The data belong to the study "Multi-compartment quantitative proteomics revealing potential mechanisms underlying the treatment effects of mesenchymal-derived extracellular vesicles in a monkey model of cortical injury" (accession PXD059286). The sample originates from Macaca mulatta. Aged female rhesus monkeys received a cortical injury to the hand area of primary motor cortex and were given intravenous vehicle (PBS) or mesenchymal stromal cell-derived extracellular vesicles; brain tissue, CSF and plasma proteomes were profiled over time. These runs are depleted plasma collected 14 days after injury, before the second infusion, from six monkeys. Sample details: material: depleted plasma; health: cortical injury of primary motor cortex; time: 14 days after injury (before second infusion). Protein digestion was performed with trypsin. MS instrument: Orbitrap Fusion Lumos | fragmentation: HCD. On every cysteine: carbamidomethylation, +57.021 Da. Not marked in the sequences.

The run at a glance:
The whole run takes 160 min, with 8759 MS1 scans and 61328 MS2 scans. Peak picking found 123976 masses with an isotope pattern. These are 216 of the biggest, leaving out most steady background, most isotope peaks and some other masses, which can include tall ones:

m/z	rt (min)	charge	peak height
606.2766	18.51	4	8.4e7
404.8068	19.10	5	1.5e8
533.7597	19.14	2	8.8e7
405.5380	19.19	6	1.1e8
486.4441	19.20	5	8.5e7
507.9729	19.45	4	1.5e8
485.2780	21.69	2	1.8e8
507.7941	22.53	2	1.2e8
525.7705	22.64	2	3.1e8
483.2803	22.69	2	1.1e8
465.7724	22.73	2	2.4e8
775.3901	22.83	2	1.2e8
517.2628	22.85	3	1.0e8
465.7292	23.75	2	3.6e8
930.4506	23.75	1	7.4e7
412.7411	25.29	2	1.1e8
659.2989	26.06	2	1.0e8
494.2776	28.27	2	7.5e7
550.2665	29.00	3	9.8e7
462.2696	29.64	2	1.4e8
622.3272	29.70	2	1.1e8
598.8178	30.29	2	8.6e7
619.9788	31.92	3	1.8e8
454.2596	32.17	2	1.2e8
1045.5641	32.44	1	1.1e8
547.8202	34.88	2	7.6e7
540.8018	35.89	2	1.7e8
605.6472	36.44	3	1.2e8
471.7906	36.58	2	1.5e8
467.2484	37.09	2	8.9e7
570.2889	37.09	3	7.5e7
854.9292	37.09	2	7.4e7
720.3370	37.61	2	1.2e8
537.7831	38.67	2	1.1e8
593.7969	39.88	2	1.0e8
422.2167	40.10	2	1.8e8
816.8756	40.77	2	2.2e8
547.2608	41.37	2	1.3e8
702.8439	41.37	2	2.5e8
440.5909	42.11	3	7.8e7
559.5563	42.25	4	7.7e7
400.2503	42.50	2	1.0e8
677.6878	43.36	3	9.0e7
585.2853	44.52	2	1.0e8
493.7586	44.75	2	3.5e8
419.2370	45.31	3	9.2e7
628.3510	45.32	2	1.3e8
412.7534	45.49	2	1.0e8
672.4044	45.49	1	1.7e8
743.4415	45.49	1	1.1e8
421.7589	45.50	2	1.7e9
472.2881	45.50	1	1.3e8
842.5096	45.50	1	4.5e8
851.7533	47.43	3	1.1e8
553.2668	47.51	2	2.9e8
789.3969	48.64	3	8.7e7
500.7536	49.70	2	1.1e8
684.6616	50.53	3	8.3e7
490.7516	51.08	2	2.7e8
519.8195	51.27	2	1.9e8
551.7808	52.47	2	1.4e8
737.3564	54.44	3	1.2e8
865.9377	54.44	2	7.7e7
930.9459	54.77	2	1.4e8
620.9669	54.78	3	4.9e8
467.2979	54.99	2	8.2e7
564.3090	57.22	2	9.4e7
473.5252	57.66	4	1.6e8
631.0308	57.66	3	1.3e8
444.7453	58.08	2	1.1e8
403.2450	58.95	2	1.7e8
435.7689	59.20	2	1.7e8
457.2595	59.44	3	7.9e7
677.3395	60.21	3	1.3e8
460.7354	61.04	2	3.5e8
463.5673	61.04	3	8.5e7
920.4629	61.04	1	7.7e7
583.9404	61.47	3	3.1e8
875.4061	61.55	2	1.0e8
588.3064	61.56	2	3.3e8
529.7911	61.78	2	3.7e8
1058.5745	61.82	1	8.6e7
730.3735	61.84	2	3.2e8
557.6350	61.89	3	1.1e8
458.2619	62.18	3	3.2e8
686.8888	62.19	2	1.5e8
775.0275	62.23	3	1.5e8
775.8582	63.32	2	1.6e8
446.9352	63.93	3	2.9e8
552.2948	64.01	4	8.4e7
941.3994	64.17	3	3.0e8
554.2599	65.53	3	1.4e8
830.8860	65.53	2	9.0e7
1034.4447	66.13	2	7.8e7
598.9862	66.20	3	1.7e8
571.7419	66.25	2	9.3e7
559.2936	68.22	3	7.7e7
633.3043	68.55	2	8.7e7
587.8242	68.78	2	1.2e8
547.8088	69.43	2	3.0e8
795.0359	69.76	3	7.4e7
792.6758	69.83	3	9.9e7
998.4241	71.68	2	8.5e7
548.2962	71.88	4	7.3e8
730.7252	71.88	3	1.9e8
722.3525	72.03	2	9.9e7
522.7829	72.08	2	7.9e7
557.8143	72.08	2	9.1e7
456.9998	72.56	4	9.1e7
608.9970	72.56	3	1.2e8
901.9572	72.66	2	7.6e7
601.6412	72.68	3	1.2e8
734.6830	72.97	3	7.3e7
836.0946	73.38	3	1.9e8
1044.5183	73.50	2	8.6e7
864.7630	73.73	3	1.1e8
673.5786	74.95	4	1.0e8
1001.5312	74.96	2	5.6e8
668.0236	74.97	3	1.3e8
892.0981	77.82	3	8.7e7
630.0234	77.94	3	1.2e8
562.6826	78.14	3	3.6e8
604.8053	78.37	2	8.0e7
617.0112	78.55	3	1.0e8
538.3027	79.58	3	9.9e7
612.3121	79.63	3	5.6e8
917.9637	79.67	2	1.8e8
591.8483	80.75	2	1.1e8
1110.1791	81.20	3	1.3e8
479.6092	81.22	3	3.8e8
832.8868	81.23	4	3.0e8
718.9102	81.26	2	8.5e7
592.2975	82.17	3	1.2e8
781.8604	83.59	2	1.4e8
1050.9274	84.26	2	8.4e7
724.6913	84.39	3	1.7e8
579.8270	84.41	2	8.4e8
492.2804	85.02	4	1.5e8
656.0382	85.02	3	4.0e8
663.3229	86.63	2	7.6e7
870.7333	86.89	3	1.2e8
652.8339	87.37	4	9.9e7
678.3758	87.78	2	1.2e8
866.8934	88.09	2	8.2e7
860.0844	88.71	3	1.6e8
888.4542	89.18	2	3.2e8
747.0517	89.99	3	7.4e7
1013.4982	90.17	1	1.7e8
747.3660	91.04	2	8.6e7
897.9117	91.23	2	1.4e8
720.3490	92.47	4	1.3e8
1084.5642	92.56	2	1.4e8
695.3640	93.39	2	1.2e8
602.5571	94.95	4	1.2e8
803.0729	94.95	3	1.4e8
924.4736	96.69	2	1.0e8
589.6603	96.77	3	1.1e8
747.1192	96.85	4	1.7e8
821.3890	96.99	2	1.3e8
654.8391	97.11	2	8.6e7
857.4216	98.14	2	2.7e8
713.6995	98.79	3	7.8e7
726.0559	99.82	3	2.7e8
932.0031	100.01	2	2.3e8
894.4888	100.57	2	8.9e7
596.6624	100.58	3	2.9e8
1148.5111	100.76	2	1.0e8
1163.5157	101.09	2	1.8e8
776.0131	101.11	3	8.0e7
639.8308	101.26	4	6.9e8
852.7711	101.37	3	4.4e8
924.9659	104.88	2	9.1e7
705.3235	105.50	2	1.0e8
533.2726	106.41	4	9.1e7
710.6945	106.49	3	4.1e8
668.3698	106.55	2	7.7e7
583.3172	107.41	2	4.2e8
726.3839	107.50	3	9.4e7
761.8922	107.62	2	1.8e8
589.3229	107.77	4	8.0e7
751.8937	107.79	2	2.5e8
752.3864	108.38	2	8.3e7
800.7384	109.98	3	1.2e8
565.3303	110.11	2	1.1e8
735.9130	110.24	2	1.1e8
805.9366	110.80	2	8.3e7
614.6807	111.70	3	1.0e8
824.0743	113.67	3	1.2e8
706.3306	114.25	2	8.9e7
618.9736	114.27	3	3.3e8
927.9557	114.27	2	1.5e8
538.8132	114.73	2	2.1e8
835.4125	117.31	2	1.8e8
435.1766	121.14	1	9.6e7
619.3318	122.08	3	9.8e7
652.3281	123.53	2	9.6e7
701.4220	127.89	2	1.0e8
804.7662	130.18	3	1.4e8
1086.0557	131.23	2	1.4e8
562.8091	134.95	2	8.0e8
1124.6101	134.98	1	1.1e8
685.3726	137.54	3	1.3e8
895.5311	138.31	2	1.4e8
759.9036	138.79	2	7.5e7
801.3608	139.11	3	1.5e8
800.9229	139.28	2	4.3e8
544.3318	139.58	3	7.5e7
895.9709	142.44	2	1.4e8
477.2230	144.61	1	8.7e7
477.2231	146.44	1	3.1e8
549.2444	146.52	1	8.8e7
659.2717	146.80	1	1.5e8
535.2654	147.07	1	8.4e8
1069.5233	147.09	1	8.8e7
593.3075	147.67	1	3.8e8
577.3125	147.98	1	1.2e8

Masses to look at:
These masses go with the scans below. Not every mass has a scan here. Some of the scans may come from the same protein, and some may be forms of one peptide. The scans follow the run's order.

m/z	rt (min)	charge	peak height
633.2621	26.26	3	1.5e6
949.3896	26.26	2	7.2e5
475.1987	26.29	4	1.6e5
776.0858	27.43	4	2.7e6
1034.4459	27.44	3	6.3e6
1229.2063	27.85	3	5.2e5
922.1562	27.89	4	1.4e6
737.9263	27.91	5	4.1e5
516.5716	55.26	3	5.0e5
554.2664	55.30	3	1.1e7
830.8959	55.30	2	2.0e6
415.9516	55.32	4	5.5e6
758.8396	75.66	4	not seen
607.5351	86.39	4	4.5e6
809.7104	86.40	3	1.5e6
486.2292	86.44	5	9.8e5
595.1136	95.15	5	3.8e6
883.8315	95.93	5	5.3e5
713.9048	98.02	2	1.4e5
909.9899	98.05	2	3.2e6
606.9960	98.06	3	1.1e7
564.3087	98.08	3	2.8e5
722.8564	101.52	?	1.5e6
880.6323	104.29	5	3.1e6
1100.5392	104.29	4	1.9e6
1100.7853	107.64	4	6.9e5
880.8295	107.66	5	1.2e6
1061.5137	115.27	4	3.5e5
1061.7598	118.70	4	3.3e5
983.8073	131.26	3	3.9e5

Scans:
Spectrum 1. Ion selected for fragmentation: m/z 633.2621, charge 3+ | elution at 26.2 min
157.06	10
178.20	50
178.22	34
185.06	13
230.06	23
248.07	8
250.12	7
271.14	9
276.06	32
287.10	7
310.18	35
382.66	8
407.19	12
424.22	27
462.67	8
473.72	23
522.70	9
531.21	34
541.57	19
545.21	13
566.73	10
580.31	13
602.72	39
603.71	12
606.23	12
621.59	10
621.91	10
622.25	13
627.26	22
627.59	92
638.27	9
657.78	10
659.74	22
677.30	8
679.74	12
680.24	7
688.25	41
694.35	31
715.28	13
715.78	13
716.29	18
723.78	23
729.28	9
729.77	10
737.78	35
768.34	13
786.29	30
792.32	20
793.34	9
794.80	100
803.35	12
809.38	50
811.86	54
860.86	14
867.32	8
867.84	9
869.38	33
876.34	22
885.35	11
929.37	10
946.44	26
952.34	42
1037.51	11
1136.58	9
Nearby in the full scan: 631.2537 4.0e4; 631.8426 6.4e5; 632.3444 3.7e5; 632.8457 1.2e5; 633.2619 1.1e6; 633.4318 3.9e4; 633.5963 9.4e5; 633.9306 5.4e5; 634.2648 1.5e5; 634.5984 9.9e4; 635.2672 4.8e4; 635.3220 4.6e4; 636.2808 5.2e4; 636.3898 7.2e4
Peaks accounted for:
m/z 310.18: y2
m/z 424.22: y3
m/z 580.31: y5
m/z 694.35: y6
m/z 809.38: y7
m/z 946.44: y8
m/z 473.72: y8^2
m/z 768.34: y12^2
m/z 811.86: y13^2
m/z 541.57: y13^3
m/z 869.38: y14^2
m/z 276.06: b2
m/z 606.23: b5
m/z 952.34: b7
m/z 545.21: b8^2
m/z 602.72: b9^2
m/z 659.74: b10^2
m/z 688.25: b11^2
m/z 737.78: b12^2
m/z 794.80: b13^2
m/z 876.34: b14^2
m/z 407.19: y3-17
m/z 638.27: y10-17^2
m/z 803.35: y13-17^2
m/z 860.86: y14-17^2
m/z 679.74: b11-17^2
m/z 729.28: b12-17^2
m/z 786.29: b13-17^2
m/z 248.07: a2
m/z 627.26: precursor-18^3
m/z 627.59: precursor-17^3
m/z 271.14: int(NGV)
m/z 287.10: int(DNG)
Best match: CDSSRWCHDNGVNYK
Est. probability: 0.99
Protein: Fibronectin (FN1, G7N8U7)

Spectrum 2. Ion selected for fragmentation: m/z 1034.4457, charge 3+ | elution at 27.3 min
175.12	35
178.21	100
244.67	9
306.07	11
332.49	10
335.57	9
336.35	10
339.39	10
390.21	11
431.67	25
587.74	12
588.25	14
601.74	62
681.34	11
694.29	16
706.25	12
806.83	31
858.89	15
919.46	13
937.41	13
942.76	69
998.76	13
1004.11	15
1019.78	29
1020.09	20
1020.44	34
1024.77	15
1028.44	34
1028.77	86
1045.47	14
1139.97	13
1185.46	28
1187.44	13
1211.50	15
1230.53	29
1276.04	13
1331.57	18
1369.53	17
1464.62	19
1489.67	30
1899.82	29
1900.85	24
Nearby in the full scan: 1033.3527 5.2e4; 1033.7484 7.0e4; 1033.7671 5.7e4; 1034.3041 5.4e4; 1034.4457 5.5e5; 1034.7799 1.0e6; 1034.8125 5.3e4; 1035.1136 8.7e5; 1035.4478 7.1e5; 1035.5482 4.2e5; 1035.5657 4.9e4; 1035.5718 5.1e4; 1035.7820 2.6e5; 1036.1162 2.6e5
Peaks accounted for:
m/z 175.12: y1
m/z 390.21: y3
m/z 681.34: y5
m/z 1045.47: y8
m/z 1230.53: y10
m/z 1489.67: y13
m/z 1899.82: y17
m/z 942.76: y25^3
m/z 706.25: b5
m/z 431.67: b6^2
m/z 601.74: b10^2
m/z 806.83: b14^2
m/z 1185.46: b10-17
m/z 1369.53: b12-17
m/z 1028.44: precursor-18^3
m/z 1028.77: precursor-17^3
Best match: CDNCRRPGGEPSPEGTTGQSYNQYSQR
Est. probability: 0.90
Protein: Fibronectin (FN1, G7N8U7)

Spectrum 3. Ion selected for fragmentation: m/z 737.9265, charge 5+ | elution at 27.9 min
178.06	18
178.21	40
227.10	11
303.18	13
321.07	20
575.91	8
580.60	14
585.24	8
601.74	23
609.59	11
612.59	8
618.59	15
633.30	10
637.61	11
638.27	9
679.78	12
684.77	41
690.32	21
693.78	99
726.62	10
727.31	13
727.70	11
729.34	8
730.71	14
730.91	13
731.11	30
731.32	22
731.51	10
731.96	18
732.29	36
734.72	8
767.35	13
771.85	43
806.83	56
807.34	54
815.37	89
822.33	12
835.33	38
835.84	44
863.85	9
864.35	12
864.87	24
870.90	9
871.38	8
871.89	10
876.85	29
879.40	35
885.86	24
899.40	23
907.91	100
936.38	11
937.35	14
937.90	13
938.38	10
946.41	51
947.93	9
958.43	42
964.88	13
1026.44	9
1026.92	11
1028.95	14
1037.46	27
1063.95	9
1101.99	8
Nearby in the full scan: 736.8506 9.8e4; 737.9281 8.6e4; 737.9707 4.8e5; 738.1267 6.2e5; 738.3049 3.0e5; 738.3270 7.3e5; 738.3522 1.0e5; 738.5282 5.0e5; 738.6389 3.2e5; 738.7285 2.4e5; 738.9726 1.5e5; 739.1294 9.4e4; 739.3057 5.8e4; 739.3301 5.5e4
Peaks accounted for:
m/z 303.18: y2
m/z 633.30: y9^2
m/z 690.32: y10^2
m/z 771.85: y11^2
m/z 815.37: y12^2
m/z 879.40: y13^2
m/z 907.91: y14^2
m/z 958.43: y15^2
m/z 1037.46: y17^2
m/z 1101.99: y18^2
m/z 767.35: y19^3
m/z 601.74: b10^2
m/z 693.78: b12^2
m/z 806.83: b14^2
m/z 835.33: b15^2
m/z 885.86: b16^2
m/z 936.38: b17^2
m/z 964.88: b18^2
m/z 870.90: y13-17^2
m/z 899.40: y14-17^2
m/z 1028.95: y17-17^2
m/z 684.77: b12-18^2
m/z 876.85: b16-18^2
m/z 227.10: int(EP)
m/z 835.84: b15^2 M+1
Best match: CDNCRRPGGEPSPEGTTGQSYNQYSQRYHQR
Est. probability: 0.90
Protein: Fibronectin (FN1, G7N8U7)

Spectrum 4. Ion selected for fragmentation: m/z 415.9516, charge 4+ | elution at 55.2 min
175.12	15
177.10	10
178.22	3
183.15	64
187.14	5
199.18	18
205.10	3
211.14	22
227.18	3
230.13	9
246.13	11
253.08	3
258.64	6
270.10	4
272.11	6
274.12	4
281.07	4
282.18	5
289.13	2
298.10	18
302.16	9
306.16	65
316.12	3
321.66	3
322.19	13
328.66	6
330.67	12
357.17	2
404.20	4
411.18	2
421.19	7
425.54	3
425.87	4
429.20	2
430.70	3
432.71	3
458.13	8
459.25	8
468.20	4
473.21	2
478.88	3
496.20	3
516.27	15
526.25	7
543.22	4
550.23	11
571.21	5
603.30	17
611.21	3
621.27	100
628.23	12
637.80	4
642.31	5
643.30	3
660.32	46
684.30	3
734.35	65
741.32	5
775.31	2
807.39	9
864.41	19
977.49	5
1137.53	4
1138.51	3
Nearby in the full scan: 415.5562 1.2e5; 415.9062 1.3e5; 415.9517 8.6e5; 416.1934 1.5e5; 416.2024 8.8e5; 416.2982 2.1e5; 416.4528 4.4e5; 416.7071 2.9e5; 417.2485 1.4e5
Peaks accounted for:
m/z 175.12: y1
m/z 322.19: y2
m/z 459.25: y3
m/z 230.13: y3^2
m/z 516.27: y4
m/z 258.64: y4^2
m/z 603.30: y5
m/z 302.16: y5^2
m/z 660.32: y6
m/z 330.67: y6^2
m/z 807.39: y7
m/z 404.20: y7^2
m/z 864.41: y8
m/z 432.71: y8^2
m/z 977.49: y9
m/z 1137.53: y10
m/z 637.80: y11^2
m/z 425.54: y11^3
m/z 478.88: y12^3
m/z 227.18: b2
m/z 684.30: b5
m/z 642.31: y6-18
m/z 643.30: y6-17
m/z 321.66: y6-18^2
m/z 199.18: a2
m/z 411.18: int(LCH)
m/z 458.13: int(CHC)
m/z 468.20: int(HCLG)
m/z 571.21: int(LCHC)
m/z 425.87: y11^3 M+1
Best match: LLCHCLGFGSGHFR
Est. probability: 0.99
Protein: Fibronectin (FN1, G7N8U7)

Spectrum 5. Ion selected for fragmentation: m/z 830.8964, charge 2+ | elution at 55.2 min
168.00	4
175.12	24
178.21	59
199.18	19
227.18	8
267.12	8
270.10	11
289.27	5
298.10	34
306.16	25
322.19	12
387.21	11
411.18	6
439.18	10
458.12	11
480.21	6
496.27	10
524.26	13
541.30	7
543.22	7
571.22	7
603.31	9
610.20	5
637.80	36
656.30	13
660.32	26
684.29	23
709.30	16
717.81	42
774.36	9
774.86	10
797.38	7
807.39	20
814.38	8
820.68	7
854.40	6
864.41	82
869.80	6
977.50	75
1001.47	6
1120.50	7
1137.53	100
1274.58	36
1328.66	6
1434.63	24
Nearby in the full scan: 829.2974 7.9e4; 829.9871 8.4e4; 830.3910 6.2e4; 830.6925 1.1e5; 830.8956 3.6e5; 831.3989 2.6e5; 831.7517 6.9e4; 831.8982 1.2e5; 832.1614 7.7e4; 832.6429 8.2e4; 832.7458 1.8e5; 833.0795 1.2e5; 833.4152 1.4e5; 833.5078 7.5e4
The same neutral mass as scan 4, in a different charge state and at about the same time. The peaks in common include that scan's y2, y5, y6, y7, y8, y9, y10 and y11^2.
Peaks accounted for:
m/z 175.12: y1
m/z 322.19: y2
m/z 603.31: y5
m/z 660.32: y6
m/z 807.39: y7
m/z 864.41: y8
m/z 977.50: y9
m/z 1137.53: y10
m/z 1274.58: y11
m/z 637.80: y11^2
m/z 1434.63: y12
m/z 717.81: y12^2
m/z 774.36: y13^2
m/z 227.18: b2
m/z 387.21: b3
m/z 524.26: b4
m/z 684.29: b5
m/z 797.38: b6
m/z 854.40: b7
m/z 1001.47: b8
m/z 1120.50: y10-17
m/z 709.30: y12-17^2
m/z 199.18: a2
m/z 656.30: a5
m/z 270.10: int(CH-28)
m/z 298.10: int(CH)
m/z 411.18: int(LCH)
m/z 458.12: int(CHC)
m/z 571.22: int(LCHC)
m/z 774.86: y13^2 M+1
Best match: LLCHCLGFGSGHFR
Est. probability: 0.99
Protein: Fibronectin (FN1, G7N8U7)

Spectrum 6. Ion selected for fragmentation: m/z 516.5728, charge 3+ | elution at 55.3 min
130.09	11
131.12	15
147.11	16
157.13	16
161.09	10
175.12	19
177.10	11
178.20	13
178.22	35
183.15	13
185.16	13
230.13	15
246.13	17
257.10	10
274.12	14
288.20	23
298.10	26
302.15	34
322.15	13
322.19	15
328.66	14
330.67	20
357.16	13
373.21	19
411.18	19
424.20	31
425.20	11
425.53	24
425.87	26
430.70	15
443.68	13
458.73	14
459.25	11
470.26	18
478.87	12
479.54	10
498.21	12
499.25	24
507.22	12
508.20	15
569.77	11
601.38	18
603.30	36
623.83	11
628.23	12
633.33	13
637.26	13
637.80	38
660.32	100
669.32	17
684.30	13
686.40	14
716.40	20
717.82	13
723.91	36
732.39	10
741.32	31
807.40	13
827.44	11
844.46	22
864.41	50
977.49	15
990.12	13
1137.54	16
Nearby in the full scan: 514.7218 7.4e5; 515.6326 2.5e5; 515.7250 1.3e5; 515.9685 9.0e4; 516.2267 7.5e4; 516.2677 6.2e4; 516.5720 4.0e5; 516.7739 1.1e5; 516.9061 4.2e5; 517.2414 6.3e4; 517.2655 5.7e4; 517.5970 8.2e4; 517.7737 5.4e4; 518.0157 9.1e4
Compared with scan 4, this peptide measures about 113.08 Da lighter. Recurring here: scan 4's y6, y6^2, y7, y8, y9, y10, y11^2 and y11^3.
Peaks accounted for:
m/z 175.12: y1
m/z 322.19: y2
m/z 459.25: y3
m/z 230.13: y3^2
m/z 603.30: y5
m/z 302.15: y5^2
m/z 660.32: y6
m/z 330.67: y6^2
m/z 807.40: y7
m/z 864.41: y8
m/z 977.49: y9
m/z 1137.54: y10
m/z 637.80: y11^2
m/z 425.53: y11^3
m/z 717.82: y12^2
m/z 274.12: b2
m/z 411.18: b3
m/z 684.30: b5
m/z 741.32: b6
m/z 499.25: y4-17
m/z 322.15: y6-17^2
m/z 246.13: a2
m/z 298.10: int(CH)
m/z 425.87: y11^3 M+1
Best match: LCHCLGFGSGHFR
Est. probability: 0.99
Protein: Fibronectin (FN1, G7N8U7)

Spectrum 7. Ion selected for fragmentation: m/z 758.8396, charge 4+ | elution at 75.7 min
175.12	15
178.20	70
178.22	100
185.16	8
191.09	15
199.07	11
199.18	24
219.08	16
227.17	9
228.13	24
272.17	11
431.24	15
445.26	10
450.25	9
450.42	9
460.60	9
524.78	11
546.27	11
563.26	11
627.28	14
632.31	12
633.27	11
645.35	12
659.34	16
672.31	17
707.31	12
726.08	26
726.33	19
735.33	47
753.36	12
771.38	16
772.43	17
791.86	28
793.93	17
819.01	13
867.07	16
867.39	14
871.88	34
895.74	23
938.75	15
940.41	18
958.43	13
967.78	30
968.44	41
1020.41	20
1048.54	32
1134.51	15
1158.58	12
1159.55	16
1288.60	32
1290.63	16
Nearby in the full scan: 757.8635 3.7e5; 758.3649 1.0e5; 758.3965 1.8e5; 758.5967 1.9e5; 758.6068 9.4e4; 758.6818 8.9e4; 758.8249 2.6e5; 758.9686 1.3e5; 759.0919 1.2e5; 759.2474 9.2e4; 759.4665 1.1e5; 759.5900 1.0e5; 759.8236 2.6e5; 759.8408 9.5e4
Peaks accounted for:
m/z 175.12: y1
m/z 633.27: y11^2
m/z 735.33: y13^2
m/z 791.86: y14^2
m/z 871.88: y15^2
m/z 940.41: y16^2
m/z 627.28: y16^3
m/z 1020.41: y17^2
m/z 895.74: y23^3
m/z 938.75: y24^3
m/z 967.78: y25^3
m/z 726.08: y25^4
m/z 219.08: b2
m/z 726.33: y13-18^2
m/z 191.09: a2
Best match: MSESGFKLLCHCLGFGSGHFRCDSSR
Est. probability: 0.90
Protein: Fibronectin (FN1, G7N8U7)

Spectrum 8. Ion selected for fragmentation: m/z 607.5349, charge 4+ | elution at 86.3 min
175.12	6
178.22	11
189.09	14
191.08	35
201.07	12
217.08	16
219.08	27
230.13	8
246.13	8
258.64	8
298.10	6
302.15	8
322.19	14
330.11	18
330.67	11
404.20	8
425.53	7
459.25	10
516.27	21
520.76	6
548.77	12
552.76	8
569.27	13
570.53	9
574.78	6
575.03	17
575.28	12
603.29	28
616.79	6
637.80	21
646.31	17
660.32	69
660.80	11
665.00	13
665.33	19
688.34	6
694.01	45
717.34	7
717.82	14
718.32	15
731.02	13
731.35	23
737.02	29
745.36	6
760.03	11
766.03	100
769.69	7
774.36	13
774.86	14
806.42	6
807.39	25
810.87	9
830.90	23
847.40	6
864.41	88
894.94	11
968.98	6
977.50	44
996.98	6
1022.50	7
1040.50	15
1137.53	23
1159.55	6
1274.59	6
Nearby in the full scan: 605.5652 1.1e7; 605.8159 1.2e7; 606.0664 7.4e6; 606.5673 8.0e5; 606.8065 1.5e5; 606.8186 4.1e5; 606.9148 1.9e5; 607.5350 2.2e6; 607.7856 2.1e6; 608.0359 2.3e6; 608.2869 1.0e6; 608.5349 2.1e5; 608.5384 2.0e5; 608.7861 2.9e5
Compared with scan 7, this peptide measures about 605.22 Da lighter. Shared peaks include that scan's b2 and y1. Moved by the same mass, divided by the ion's charge: scan 7's y11^2 to 330.67 (y6^2 here), y15^2 to 569.27 (y10^2 here), y16^2 to 637.80 (y11^2 here), y16^3 to 425.53 (y11^3 here), y23^3 to 694.01 (y18^3 here).
Peaks accounted for:
m/z 175.12: y1
m/z 322.19: y2
m/z 459.25: y3
m/z 230.13: y3^2
m/z 516.27: y4
m/z 258.64: y4^2
m/z 302.15: y5^2
m/z 660.32: y6
m/z 330.67: y6^2
m/z 807.39: y7
m/z 404.20: y7^2
m/z 864.41: y8
m/z 977.50: y9
m/z 1137.53: y10
m/z 569.27: y10^2
m/z 1274.59: y11
m/z 637.80: y11^2
m/z 425.53: y11^3
m/z 717.82: y12^2
m/z 774.36: y13^2
m/z 830.90: y14^2
m/z 894.94: y15^2
m/z 996.98: y17^2
m/z 665.00: y17^3
m/z 1040.50: y18^2
m/z 694.01: y18^3
m/z 520.76: y18^4
m/z 737.02: y19^3
m/z 766.03: y20^3
m/z 574.78: y20^4
m/z 219.08: b2
m/z 810.87: b14^2
m/z 201.07: b2-18
m/z 330.11: b3-18
m/z 191.08: a2
m/z 189.09: int(SE-28)
m/z 217.08: int(SE)
m/z 298.10: int(CH)
m/z 665.33: y17^3 M+1
m/z 718.32: y12^2 M+1
m/z 774.86: y13^2 M+1
Best match: MSESGFKLLCHCLGFGSGHFR
Est. probability: 0.99
Protein: Fibronectin (FN1, G7N8U7)

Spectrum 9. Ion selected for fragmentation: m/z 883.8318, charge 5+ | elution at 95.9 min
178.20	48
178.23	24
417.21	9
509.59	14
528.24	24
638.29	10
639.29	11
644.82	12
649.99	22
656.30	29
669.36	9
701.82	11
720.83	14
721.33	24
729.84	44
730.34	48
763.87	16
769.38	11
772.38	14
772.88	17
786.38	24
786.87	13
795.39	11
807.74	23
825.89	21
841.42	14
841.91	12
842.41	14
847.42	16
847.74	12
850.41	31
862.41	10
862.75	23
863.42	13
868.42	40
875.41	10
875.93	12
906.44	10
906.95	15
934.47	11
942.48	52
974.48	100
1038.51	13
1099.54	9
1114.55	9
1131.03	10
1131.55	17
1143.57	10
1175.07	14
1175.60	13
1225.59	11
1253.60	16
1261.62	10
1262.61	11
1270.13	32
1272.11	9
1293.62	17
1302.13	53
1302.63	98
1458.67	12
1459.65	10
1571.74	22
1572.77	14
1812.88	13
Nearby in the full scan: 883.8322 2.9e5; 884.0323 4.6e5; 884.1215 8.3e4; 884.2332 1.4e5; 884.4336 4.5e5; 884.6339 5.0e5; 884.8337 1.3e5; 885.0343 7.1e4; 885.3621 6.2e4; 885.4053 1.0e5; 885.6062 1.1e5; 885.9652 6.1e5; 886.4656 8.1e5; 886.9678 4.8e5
Peaks accounted for:
m/z 825.89: y13^2
m/z 974.48: y16^2
m/z 649.99: y16^3
m/z 1038.51: y17^2
m/z 1253.60: y22^2
m/z 1302.13: y23^2
m/z 868.42: y23^3
m/z 1458.67: b14
m/z 729.84: b14^2
m/z 1571.74: b15
m/z 786.38: b15^2
m/z 850.41: b16^2
m/z 1812.88: b17
m/z 906.95: b17^2
m/z 942.48: y16-64^2
m/z 1270.13: y23-64^2
m/z 1293.62: y23-17^2
m/z 720.83: b14-18^2
m/z 721.33: b14-17^2
m/z 841.42: b16-18^2
m/z 841.91: b16-17^2
m/z 1225.59: b24-18^2
m/z 528.24: int(PGTSGQ)
m/z 730.34: b14^2 M+1
m/z 842.41: b16-17^2 M+1
m/z 1302.63: y23^2 M+1
Best match: TPFITHPGYDTGNGIQLPGTSGQQPTVGQQM[Oxidation]IFEEHGFRR
Est. probability: 0.90
Protein: Fibronectin (FN1, G7N8U7)

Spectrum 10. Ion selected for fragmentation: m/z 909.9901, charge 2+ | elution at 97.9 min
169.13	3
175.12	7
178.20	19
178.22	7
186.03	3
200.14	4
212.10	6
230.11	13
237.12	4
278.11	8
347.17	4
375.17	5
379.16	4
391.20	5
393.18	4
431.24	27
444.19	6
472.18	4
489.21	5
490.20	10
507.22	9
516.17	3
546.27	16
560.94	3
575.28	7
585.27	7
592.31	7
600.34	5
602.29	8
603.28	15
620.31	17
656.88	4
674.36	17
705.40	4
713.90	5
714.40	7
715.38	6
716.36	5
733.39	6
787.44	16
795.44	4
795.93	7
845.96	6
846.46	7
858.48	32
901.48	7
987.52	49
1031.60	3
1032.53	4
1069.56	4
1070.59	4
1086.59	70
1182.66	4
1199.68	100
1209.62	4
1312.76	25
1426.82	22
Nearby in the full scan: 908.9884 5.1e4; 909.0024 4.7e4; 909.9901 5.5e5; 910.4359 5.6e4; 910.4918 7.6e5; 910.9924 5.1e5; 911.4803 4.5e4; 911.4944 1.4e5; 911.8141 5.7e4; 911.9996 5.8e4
Peaks accounted for:
m/z 175.12: y1
m/z 431.24: y3
m/z 546.27: y4
m/z 674.36: y5
m/z 787.44: y6
m/z 858.48: y7
m/z 987.52: y8
m/z 1086.59: y9
m/z 1199.68: y10
m/z 600.34: y10^2
m/z 1312.76: y11
m/z 656.88: y11^2
m/z 1426.82: y12
m/z 713.90: y12^2
m/z 795.44: y13^2
m/z 845.96: y14^2
m/z 230.11: b3
m/z 393.18: b4
m/z 507.22: b5
m/z 620.31: b6
m/z 733.39: b7
m/z 1032.53: b10
m/z 1069.56: y9-17
m/z 1182.66: y10-17
m/z 705.40: y12-17^2
m/z 212.10: b3-18
m/z 375.17: b4-18
m/z 489.21: b5-18
m/z 490.20: b5-17
m/z 602.29: b6-18
m/z 603.28: b6-17
m/z 715.38: b7-18
m/z 716.36: b7-17
m/z 592.31: a6
m/z 901.48: precursor-17^2
m/z 278.11: int(YN)
m/z 379.16: int(TYN)
m/z 391.20: int(YNI)
m/z 714.40: y12^2 M+1
m/z 846.46: y14^2 M+1
Best match: GATYNIIVEALKDQQR
Est. probability: 0.99
Protein: Fibronectin (FN1, G7N8U7)

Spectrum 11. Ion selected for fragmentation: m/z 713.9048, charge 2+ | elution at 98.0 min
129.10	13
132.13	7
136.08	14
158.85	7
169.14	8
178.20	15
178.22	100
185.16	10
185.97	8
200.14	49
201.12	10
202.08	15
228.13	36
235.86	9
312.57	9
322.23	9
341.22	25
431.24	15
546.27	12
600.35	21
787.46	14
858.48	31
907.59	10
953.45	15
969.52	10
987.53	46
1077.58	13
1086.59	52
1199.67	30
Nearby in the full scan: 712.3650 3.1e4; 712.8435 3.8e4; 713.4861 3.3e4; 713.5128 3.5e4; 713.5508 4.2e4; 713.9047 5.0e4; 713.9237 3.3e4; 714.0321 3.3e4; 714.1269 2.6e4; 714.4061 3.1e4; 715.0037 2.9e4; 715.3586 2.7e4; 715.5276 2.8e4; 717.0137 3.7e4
Compared with scan 10, this peptide measures about 392.17 Da lighter. The two peak together, so the shorter may have broken off the longer in the ion source. Recurring here: that scan's y3, y4, y7, y8, y9, y10 and y10^2. Moved by the same mass: scan 10's b6 to 228.13 (b2 here), b7 to 341.22 (b3 here).
Peaks accounted for:
m/z 431.24: y3
m/z 546.27: y4
m/z 858.48: y7
m/z 987.53: y8
m/z 1086.59: y9
m/z 1199.67: y10
m/z 600.35: y10^2
m/z 228.13: b2
m/z 341.22: b3
m/z 969.52: y8-18
m/z 200.14: a2
Best match: NIIVEALKDQQR
Est. probability: 0.99
Protein: Fibronectin (FN1, G7N8U7)

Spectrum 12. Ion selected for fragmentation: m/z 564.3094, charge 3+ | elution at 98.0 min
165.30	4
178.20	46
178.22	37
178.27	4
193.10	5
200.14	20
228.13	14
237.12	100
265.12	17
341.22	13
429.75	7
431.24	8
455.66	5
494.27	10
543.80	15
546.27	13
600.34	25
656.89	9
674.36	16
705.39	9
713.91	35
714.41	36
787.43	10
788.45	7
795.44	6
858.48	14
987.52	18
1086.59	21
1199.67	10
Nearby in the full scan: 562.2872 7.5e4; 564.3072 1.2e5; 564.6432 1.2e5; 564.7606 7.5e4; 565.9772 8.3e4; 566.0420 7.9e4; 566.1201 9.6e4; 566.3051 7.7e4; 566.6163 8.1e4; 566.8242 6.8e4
Against scan 10, the neutral mass is about 128.06 Da lighter. The two peak together, so the shorter may have broken off the longer in the ion source. The peaks in common include scan 10's y7, y8, y9, y10, y10^2, y11^2, y12^2 and y13^2. Moved by the same mass: that scan's b4 to 265.12 (b2 here).
Peaks accounted for:
m/z 431.24: y3
m/z 546.27: y4
m/z 674.36: y5
m/z 787.43: y6
m/z 858.48: y7
m/z 429.75: y7^2
m/z 987.52: y8
m/z 494.27: y8^2
m/z 1086.59: y9
m/z 543.80: y9^2
m/z 1199.67: y10
m/z 600.34: y10^2
m/z 656.89: y11^2
m/z 713.91: y12^2
m/z 795.44: y13^2
m/z 265.12: b2
m/z 705.39: y12-17^2
m/z 237.12: a2
m/z 200.14: int(NI-28)
m/z 228.13: int(NI)
m/z 341.22: int(NII)
m/z 714.41: y12^2 M+1
Best match: TYNIIVEALKDQQR
Est. probability: 0.99
Protein: Fibronectin (FN1, G7N8U7)

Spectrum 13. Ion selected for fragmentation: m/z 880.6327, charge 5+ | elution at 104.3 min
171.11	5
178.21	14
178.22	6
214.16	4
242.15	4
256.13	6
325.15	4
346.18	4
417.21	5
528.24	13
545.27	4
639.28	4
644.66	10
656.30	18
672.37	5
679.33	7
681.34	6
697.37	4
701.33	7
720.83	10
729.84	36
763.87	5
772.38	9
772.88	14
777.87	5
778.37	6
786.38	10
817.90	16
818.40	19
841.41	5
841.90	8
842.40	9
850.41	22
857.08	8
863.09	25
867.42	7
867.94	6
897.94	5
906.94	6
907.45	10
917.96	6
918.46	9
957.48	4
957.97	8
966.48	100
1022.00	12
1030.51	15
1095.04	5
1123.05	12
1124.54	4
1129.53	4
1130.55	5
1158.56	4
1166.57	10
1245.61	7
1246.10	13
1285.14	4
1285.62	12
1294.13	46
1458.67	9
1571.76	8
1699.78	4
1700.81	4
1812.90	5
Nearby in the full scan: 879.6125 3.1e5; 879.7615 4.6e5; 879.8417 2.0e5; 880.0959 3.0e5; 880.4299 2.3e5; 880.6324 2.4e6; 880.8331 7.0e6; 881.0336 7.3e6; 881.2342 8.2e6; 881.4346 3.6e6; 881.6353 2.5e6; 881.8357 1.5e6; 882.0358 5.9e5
Relative to scan 9, the neutral mass is about 16.00 Da lighter. The peaks in common include scan 9's b14, b14^2, b15, b15^2, b16^2, b17 and b17^2. Moved by the same mass, divided by the ion's charge: scan 9's y13^2 to 817.90, y16^2 to 966.48, y16^3 to 644.66, y17^2 to 1030.51, y22^2 to 1245.61.
Peaks accounted for:
m/z 672.37: y5
m/z 817.90: y13^2
m/z 867.42: y14^2
m/z 917.96: y15^2
m/z 966.48: y16^2
m/z 644.66: y16^3
m/z 1030.51: y17^2
m/z 1123.05: y19^2
m/z 1166.57: y20^2
m/z 1245.61: y22^2
m/z 1294.13: y23^2
m/z 863.09: y23^3
m/z 346.18: b3
m/z 697.37: b6
m/z 1129.53: b10
m/z 701.33: b13^2
m/z 1458.67: b14
m/z 729.84: b14^2
m/z 1571.76: b15
m/z 786.38: b15^2
m/z 850.41: b16^2
m/z 1812.90: b17
m/z 906.94: b17^2
m/z 957.48: y16-18^2
m/z 957.97: y16-17^2
m/z 1022.00: y17-17^2
m/z 1285.62: y23-17^2
m/z 720.83: b14-18^2
m/z 777.87: b15-17^2
m/z 841.41: b16-18^2
m/z 841.90: b16-17^2
m/z 897.94: b17-18^2
m/z 171.11: a2
m/z 214.16: int(IQ-28)
m/z 242.15: int(IQ)
m/z 256.13: int(PGT)
m/z 528.24: int(PGTSGQ)
m/z 778.37: b15-17^2 M+1
m/z 818.40: y13^2 M+1
m/z 842.40: b16-17^2 M+1
m/z 907.45: b17^2 M+1
m/z 918.46: y15^2 M+1
m/z 1246.10: y22^2 M+1
Best match: TPFITHPGYDTGNGIQLPGTSGQQPTVGQQMIFEEHGFRR
Est. probability: 0.90
Protein: Fibronectin (FN1, G7N8U7)

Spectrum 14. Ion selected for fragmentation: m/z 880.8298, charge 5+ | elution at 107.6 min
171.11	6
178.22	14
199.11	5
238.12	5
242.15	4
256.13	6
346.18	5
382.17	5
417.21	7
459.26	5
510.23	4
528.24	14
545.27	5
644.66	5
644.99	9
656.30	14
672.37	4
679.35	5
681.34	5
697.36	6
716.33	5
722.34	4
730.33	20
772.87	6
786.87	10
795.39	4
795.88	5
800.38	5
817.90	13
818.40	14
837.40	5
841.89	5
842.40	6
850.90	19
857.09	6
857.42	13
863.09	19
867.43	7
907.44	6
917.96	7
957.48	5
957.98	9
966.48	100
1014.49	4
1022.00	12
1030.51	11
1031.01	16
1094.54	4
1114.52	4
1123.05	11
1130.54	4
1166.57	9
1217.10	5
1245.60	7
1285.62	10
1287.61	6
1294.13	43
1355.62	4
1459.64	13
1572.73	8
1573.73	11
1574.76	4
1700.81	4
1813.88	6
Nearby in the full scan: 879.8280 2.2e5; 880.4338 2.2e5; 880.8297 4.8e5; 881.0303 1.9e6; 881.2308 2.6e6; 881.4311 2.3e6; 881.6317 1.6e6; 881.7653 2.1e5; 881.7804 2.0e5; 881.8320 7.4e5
Against scan 13, the neutral mass is about 0.99 Da heavier. Recurring here: scan 13's y16^2, y16^3, y17^2, y19^2, y20^2, y22^2, y23^2 and y23^3. Shifted by that mass, divided by the ion's charge: scan 13's b14 to 1459.64, b14^2 to 730.33, b15 to 1572.73, b15^2 to 786.87, b16^2 to 850.90.
Peaks accounted for:
m/z 672.37: y5
m/z 817.90: y13^2
m/z 867.43: y14^2
m/z 917.96: y15^2
m/z 966.48: y16^2
m/z 644.66: y16^3
m/z 1030.51: y17^2
m/z 1094.54: y18^2
m/z 1123.05: y19^2
m/z 1166.57: y20^2
m/z 1217.10: y21^2
m/z 1245.60: y22^2
m/z 1294.13: y23^2
m/z 863.09: y23^3
m/z 199.11: b2
m/z 346.18: b3
m/z 459.26: b4
m/z 697.36: b6
m/z 1014.49: b9
m/z 1287.61: b12
m/z 1459.64: b14
m/z 730.33: b14^2
m/z 1572.73: b15
m/z 786.87: b15^2
m/z 1700.81: b16
m/z 850.90: b16^2
m/z 1813.88: b17
m/z 907.44: b17^2
m/z 957.48: y16-18^2
m/z 957.98: y16-17^2
m/z 1022.00: y17-17^2
m/z 1285.62: y23-17^2
m/z 841.89: b16-18^2
m/z 842.40: b16-17^2
m/z 171.11: a2
m/z 238.12: int(PGT-18)
m/z 242.15: int(IQ)
m/z 256.13: int(PGT)
m/z 528.24: int(PGTSGQ)
m/z 644.99: y16^3 M+1
m/z 818.40: y13^2 M+1
m/z 1031.01: y17^2 M+1
m/z 1573.73: b15 M+1
Best match: TPFITHPGYDTGN[Deamidated]GIQLPGTSGQQPTVGQQMIFEEHGFRR
Est. probability: 0.90
Protein: Fibronectin (FN1, G7N8U7)

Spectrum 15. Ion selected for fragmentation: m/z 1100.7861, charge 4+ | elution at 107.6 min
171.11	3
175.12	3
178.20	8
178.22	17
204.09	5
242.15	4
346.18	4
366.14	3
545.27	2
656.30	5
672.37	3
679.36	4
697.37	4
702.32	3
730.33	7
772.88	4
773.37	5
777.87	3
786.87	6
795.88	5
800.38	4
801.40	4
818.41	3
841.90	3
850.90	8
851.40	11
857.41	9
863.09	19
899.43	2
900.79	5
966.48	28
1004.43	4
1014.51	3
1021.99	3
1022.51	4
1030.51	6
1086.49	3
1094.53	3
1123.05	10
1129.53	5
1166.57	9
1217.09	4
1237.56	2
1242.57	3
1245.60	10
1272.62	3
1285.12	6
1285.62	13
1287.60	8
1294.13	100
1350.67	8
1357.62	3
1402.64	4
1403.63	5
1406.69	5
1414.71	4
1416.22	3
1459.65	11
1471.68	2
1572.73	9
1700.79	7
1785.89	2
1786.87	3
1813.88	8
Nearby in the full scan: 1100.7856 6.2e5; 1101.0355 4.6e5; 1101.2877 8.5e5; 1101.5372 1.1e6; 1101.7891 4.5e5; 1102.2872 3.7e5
Same neutral mass as scan 14, in a different charge state and at about the same time. Shared peaks include scan 14's y17^2, y18^2, y19^2, y20^2, y21^2, y22^2, y23^2 and y23^3.
Peaks accounted for:
m/z 175.12: y1
m/z 672.37: y5
m/z 801.40: y6
m/z 966.48: y16^2
m/z 1030.51: y17^2
m/z 1094.53: y18^2
m/z 1123.05: y19^2
m/z 1166.57: y20^2
m/z 1217.09: y21^2
m/z 1245.60: y22^2
m/z 1294.13: y23^2
m/z 863.09: y23^3
m/z 1350.67: y24^2
m/z 900.79: y24^3
m/z 1414.71: y25^2
m/z 346.18: b3
m/z 697.37: b6
m/z 1014.51: b9
m/z 1129.53: b10
m/z 1287.60: b12
m/z 1402.64: b13
m/z 1459.65: b14
m/z 730.33: b14^2
m/z 1572.73: b15
m/z 786.87: b15^2
m/z 1700.79: b16
m/z 850.90: b16^2
m/z 1813.88: b17
m/z 1021.99: y17-17^2
m/z 1285.12: y23-18^2
m/z 1285.62: y23-17^2
m/z 679.36: b6-18
m/z 777.87: b15-18^2
m/z 841.90: b16-18^2
m/z 171.11: a2
m/z 1785.89: a17
m/z 242.15: int(IQ)
m/z 851.40: b16^2 M+1
Best match: TPFITHPGYDTGN[Deamidated]GIQLPGTSGQQPTVGQQMIFEEHGFRR
Est. probability: 0.95
Protein: Fibronectin (FN1, G7N8U7)

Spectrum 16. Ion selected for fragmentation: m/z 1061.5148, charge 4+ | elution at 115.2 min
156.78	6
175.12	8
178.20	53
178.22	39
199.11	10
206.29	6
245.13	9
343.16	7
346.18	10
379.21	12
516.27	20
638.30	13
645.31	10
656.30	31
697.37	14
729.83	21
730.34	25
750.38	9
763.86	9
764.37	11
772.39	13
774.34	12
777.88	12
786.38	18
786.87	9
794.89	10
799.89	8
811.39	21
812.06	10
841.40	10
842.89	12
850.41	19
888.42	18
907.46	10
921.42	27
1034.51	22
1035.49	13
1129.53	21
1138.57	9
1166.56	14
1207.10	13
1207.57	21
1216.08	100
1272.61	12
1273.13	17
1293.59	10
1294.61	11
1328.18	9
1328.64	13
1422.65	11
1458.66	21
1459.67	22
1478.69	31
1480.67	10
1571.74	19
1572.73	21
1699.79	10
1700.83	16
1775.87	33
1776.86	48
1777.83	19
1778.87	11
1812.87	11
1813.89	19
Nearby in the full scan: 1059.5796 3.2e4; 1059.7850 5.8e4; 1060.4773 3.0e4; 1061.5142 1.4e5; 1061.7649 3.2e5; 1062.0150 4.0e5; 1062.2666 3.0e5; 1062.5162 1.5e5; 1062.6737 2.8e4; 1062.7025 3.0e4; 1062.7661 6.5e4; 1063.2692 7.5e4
Relative to scan 13, the neutral mass is about 156.10 Da lighter. The peaks in common include that scan's b6, b10, b14, b14^2, b15, b15^2, b16^2 and b17. Moved by the same mass, divided by the ion's charge: scan 13's y5 to 516.27 (y4 here), y16^2 to 888.42 (y15^2 here), y23^2 to 1216.08 (y22^2 here).
Peaks accounted for:
m/z 175.12: y1
m/z 379.21: y3
m/z 516.27: y4
m/z 645.31: y5
m/z 774.34: y6
m/z 921.42: y7
m/z 1034.51: y8
m/z 1293.59: y10
m/z 1478.69: y12
m/z 1775.87: y15
m/z 888.42: y15^2
m/z 1216.08: y22^2
m/z 1272.61: y23^2
m/z 199.11: b2
m/z 346.18: b3
m/z 697.37: b6
m/z 1129.53: b10
m/z 1458.66: b14
m/z 729.83: b14^2
m/z 1571.74: b15
m/z 786.38: b15^2
m/z 1699.79: b16
m/z 850.41: b16^2
m/z 1812.87: b17
m/z 638.30: y10-18^2
m/z 1207.57: y22-17^2
m/z 777.88: b15-17^2
m/z 841.40: b16-18^2
m/z 245.13: int(PF)
m/z 343.16: int(PGTS)
m/z 1294.61: y10 M+1
m/z 1459.67: b14 M+1
m/z 1572.73: b15 M+1
m/z 1776.86: y15 M+1
m/z 1813.89: b17 M+1
Best match: TPFITHPGYDTGNGIQLPGTSGQQPTVGQQMIFEEHGFR
Est. probability: 0.90
Protein: Fibronectin (FN1, G7N8U7)

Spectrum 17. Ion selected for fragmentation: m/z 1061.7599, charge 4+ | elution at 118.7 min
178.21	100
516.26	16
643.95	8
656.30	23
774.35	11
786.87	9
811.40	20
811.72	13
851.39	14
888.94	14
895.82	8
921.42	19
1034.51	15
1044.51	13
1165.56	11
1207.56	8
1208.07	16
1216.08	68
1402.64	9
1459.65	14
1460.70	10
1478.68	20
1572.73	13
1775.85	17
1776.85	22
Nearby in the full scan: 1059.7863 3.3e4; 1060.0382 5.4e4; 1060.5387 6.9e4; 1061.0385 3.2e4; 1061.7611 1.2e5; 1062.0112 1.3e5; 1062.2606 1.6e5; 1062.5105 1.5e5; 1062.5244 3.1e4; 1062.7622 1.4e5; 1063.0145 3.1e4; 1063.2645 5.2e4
Against scan 16, this peptide measures about 0.98 Da heavier. Recurring here: scan 16's y4, y6, y7, y8, y12, y15 and y22^2. Moved by the same mass, divided by the ion's charge: that scan's b14 to 1459.65, b15 to 1572.73, b15^2 to 786.87.
Peaks accounted for:
m/z 516.26: y4
m/z 774.35: y6
m/z 921.42: y7
m/z 1034.51: y8
m/z 1165.56: y9
m/z 1478.68: y12
m/z 1775.85: y15
m/z 1216.08: y22^2
m/z 1402.64: b13
m/z 1459.65: b14
m/z 1572.73: b15
m/z 786.87: b15^2
m/z 1207.56: y22-17^2
m/z 1208.07: y22-17^2 M+1
m/z 1776.85: y15 M+1
Best match: TPFITHPGYDTGN[Deamidated]GIQLPGTSGQQPTVGQQMIFEEHGFR
Est. probability: 0.75
Protein: Fibronectin (FN1, G7N8U7), if the peptide is right

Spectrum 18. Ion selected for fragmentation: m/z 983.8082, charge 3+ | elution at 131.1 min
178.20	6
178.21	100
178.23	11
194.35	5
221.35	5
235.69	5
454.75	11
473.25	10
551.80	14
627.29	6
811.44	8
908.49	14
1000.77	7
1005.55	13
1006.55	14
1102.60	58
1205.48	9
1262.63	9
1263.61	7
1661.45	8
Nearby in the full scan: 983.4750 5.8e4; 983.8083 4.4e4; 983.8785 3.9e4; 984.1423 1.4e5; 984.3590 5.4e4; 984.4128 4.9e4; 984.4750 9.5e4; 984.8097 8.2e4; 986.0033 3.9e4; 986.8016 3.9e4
Peaks accounted for: nothing assigned
Best match: no peptide assigned

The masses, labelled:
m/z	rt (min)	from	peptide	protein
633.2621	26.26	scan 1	CDSSRWCHDNGVNYK	FN1
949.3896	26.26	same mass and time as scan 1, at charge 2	CDSSRWCHDNGVNYK	FN1
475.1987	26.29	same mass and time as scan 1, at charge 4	CDSSRWCHDNGVNYK	FN1
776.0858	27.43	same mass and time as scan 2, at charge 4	CDNCRRPGGEPSPEGTTGQSYNQYSQR	FN1
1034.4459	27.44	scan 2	CDNCRRPGGEPSPEGTTGQSYNQYSQR	FN1
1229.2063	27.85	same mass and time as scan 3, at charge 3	CDNCRRPGGEPSPEGTTGQSYNQYSQRYHQR	FN1
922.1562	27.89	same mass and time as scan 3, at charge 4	CDNCRRPGGEPSPEGTTGQSYNQYSQRYHQR	FN1
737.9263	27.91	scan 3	CDNCRRPGGEPSPEGTTGQSYNQYSQRYHQR	FN1
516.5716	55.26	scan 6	LCHCLGFGSGHFR	FN1
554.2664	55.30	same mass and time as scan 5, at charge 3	LLCHCLGFGSGHFR	FN1
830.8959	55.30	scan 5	LLCHCLGFGSGHFR	FN1
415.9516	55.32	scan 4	LLCHCLGFGSGHFR	FN1
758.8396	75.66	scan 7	MSESGFKLLCHCLGFGSGHFRCDSSR	FN1
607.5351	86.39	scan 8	MSESGFKLLCHCLGFGSGHFR	FN1
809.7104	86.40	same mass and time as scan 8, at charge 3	MSESGFKLLCHCLGFGSGHFR	FN1
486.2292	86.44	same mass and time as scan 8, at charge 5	MSESGFKLLCHCLGFGSGHFR	FN1
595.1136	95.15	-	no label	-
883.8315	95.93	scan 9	TPFITHPGYDTGNGIQLPGTSGQQPTVGQQM[Oxidation]IFEEHGFRR	FN1
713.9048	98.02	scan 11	NIIVEALKDQQR	FN1
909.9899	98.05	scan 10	GATYNIIVEALKDQQR	FN1
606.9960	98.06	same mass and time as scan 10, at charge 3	GATYNIIVEALKDQQR	FN1
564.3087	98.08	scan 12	TYNIIVEALKDQQR	FN1
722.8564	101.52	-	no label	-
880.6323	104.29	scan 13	TPFITHPGYDTGNGIQLPGTSGQQPTVGQQMIFEEHGFRR	FN1
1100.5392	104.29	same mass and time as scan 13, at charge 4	TPFITHPGYDTGNGIQLPGTSGQQPTVGQQMIFEEHGFRR	FN1
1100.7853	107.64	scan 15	TPFITHPGYDTGN[Deamidated]GIQLPGTSGQQPTVGQQMIFEEHGFRR	FN1
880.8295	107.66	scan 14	TPFITHPGYDTGN[Deamidated]GIQLPGTSGQQPTVGQQMIFEEHGFRR	FN1
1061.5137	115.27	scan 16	TPFITHPGYDTGNGIQLPGTSGQQPTVGQQMIFEEHGFR	FN1
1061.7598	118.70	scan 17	TPFITHPGYDTGN[Deamidated]GIQLPGTSGQQPTVGQQMIFEEHGFR (uncertain)	FN1, if the peptide is right
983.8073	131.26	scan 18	no label	-

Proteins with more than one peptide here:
- Scans 1, 2, 3, 4, 5, 6, 7, 8, 9, 10, 11, 12, 13, 14, 15 and 16: 12 peptides of Fibronectin (FN1, G7N8U7). These scans cover residues 2111-2150, 2256-2271, 2315-2350 and 2421-2451 of its 2477 residues. Scan 17 may belong here too.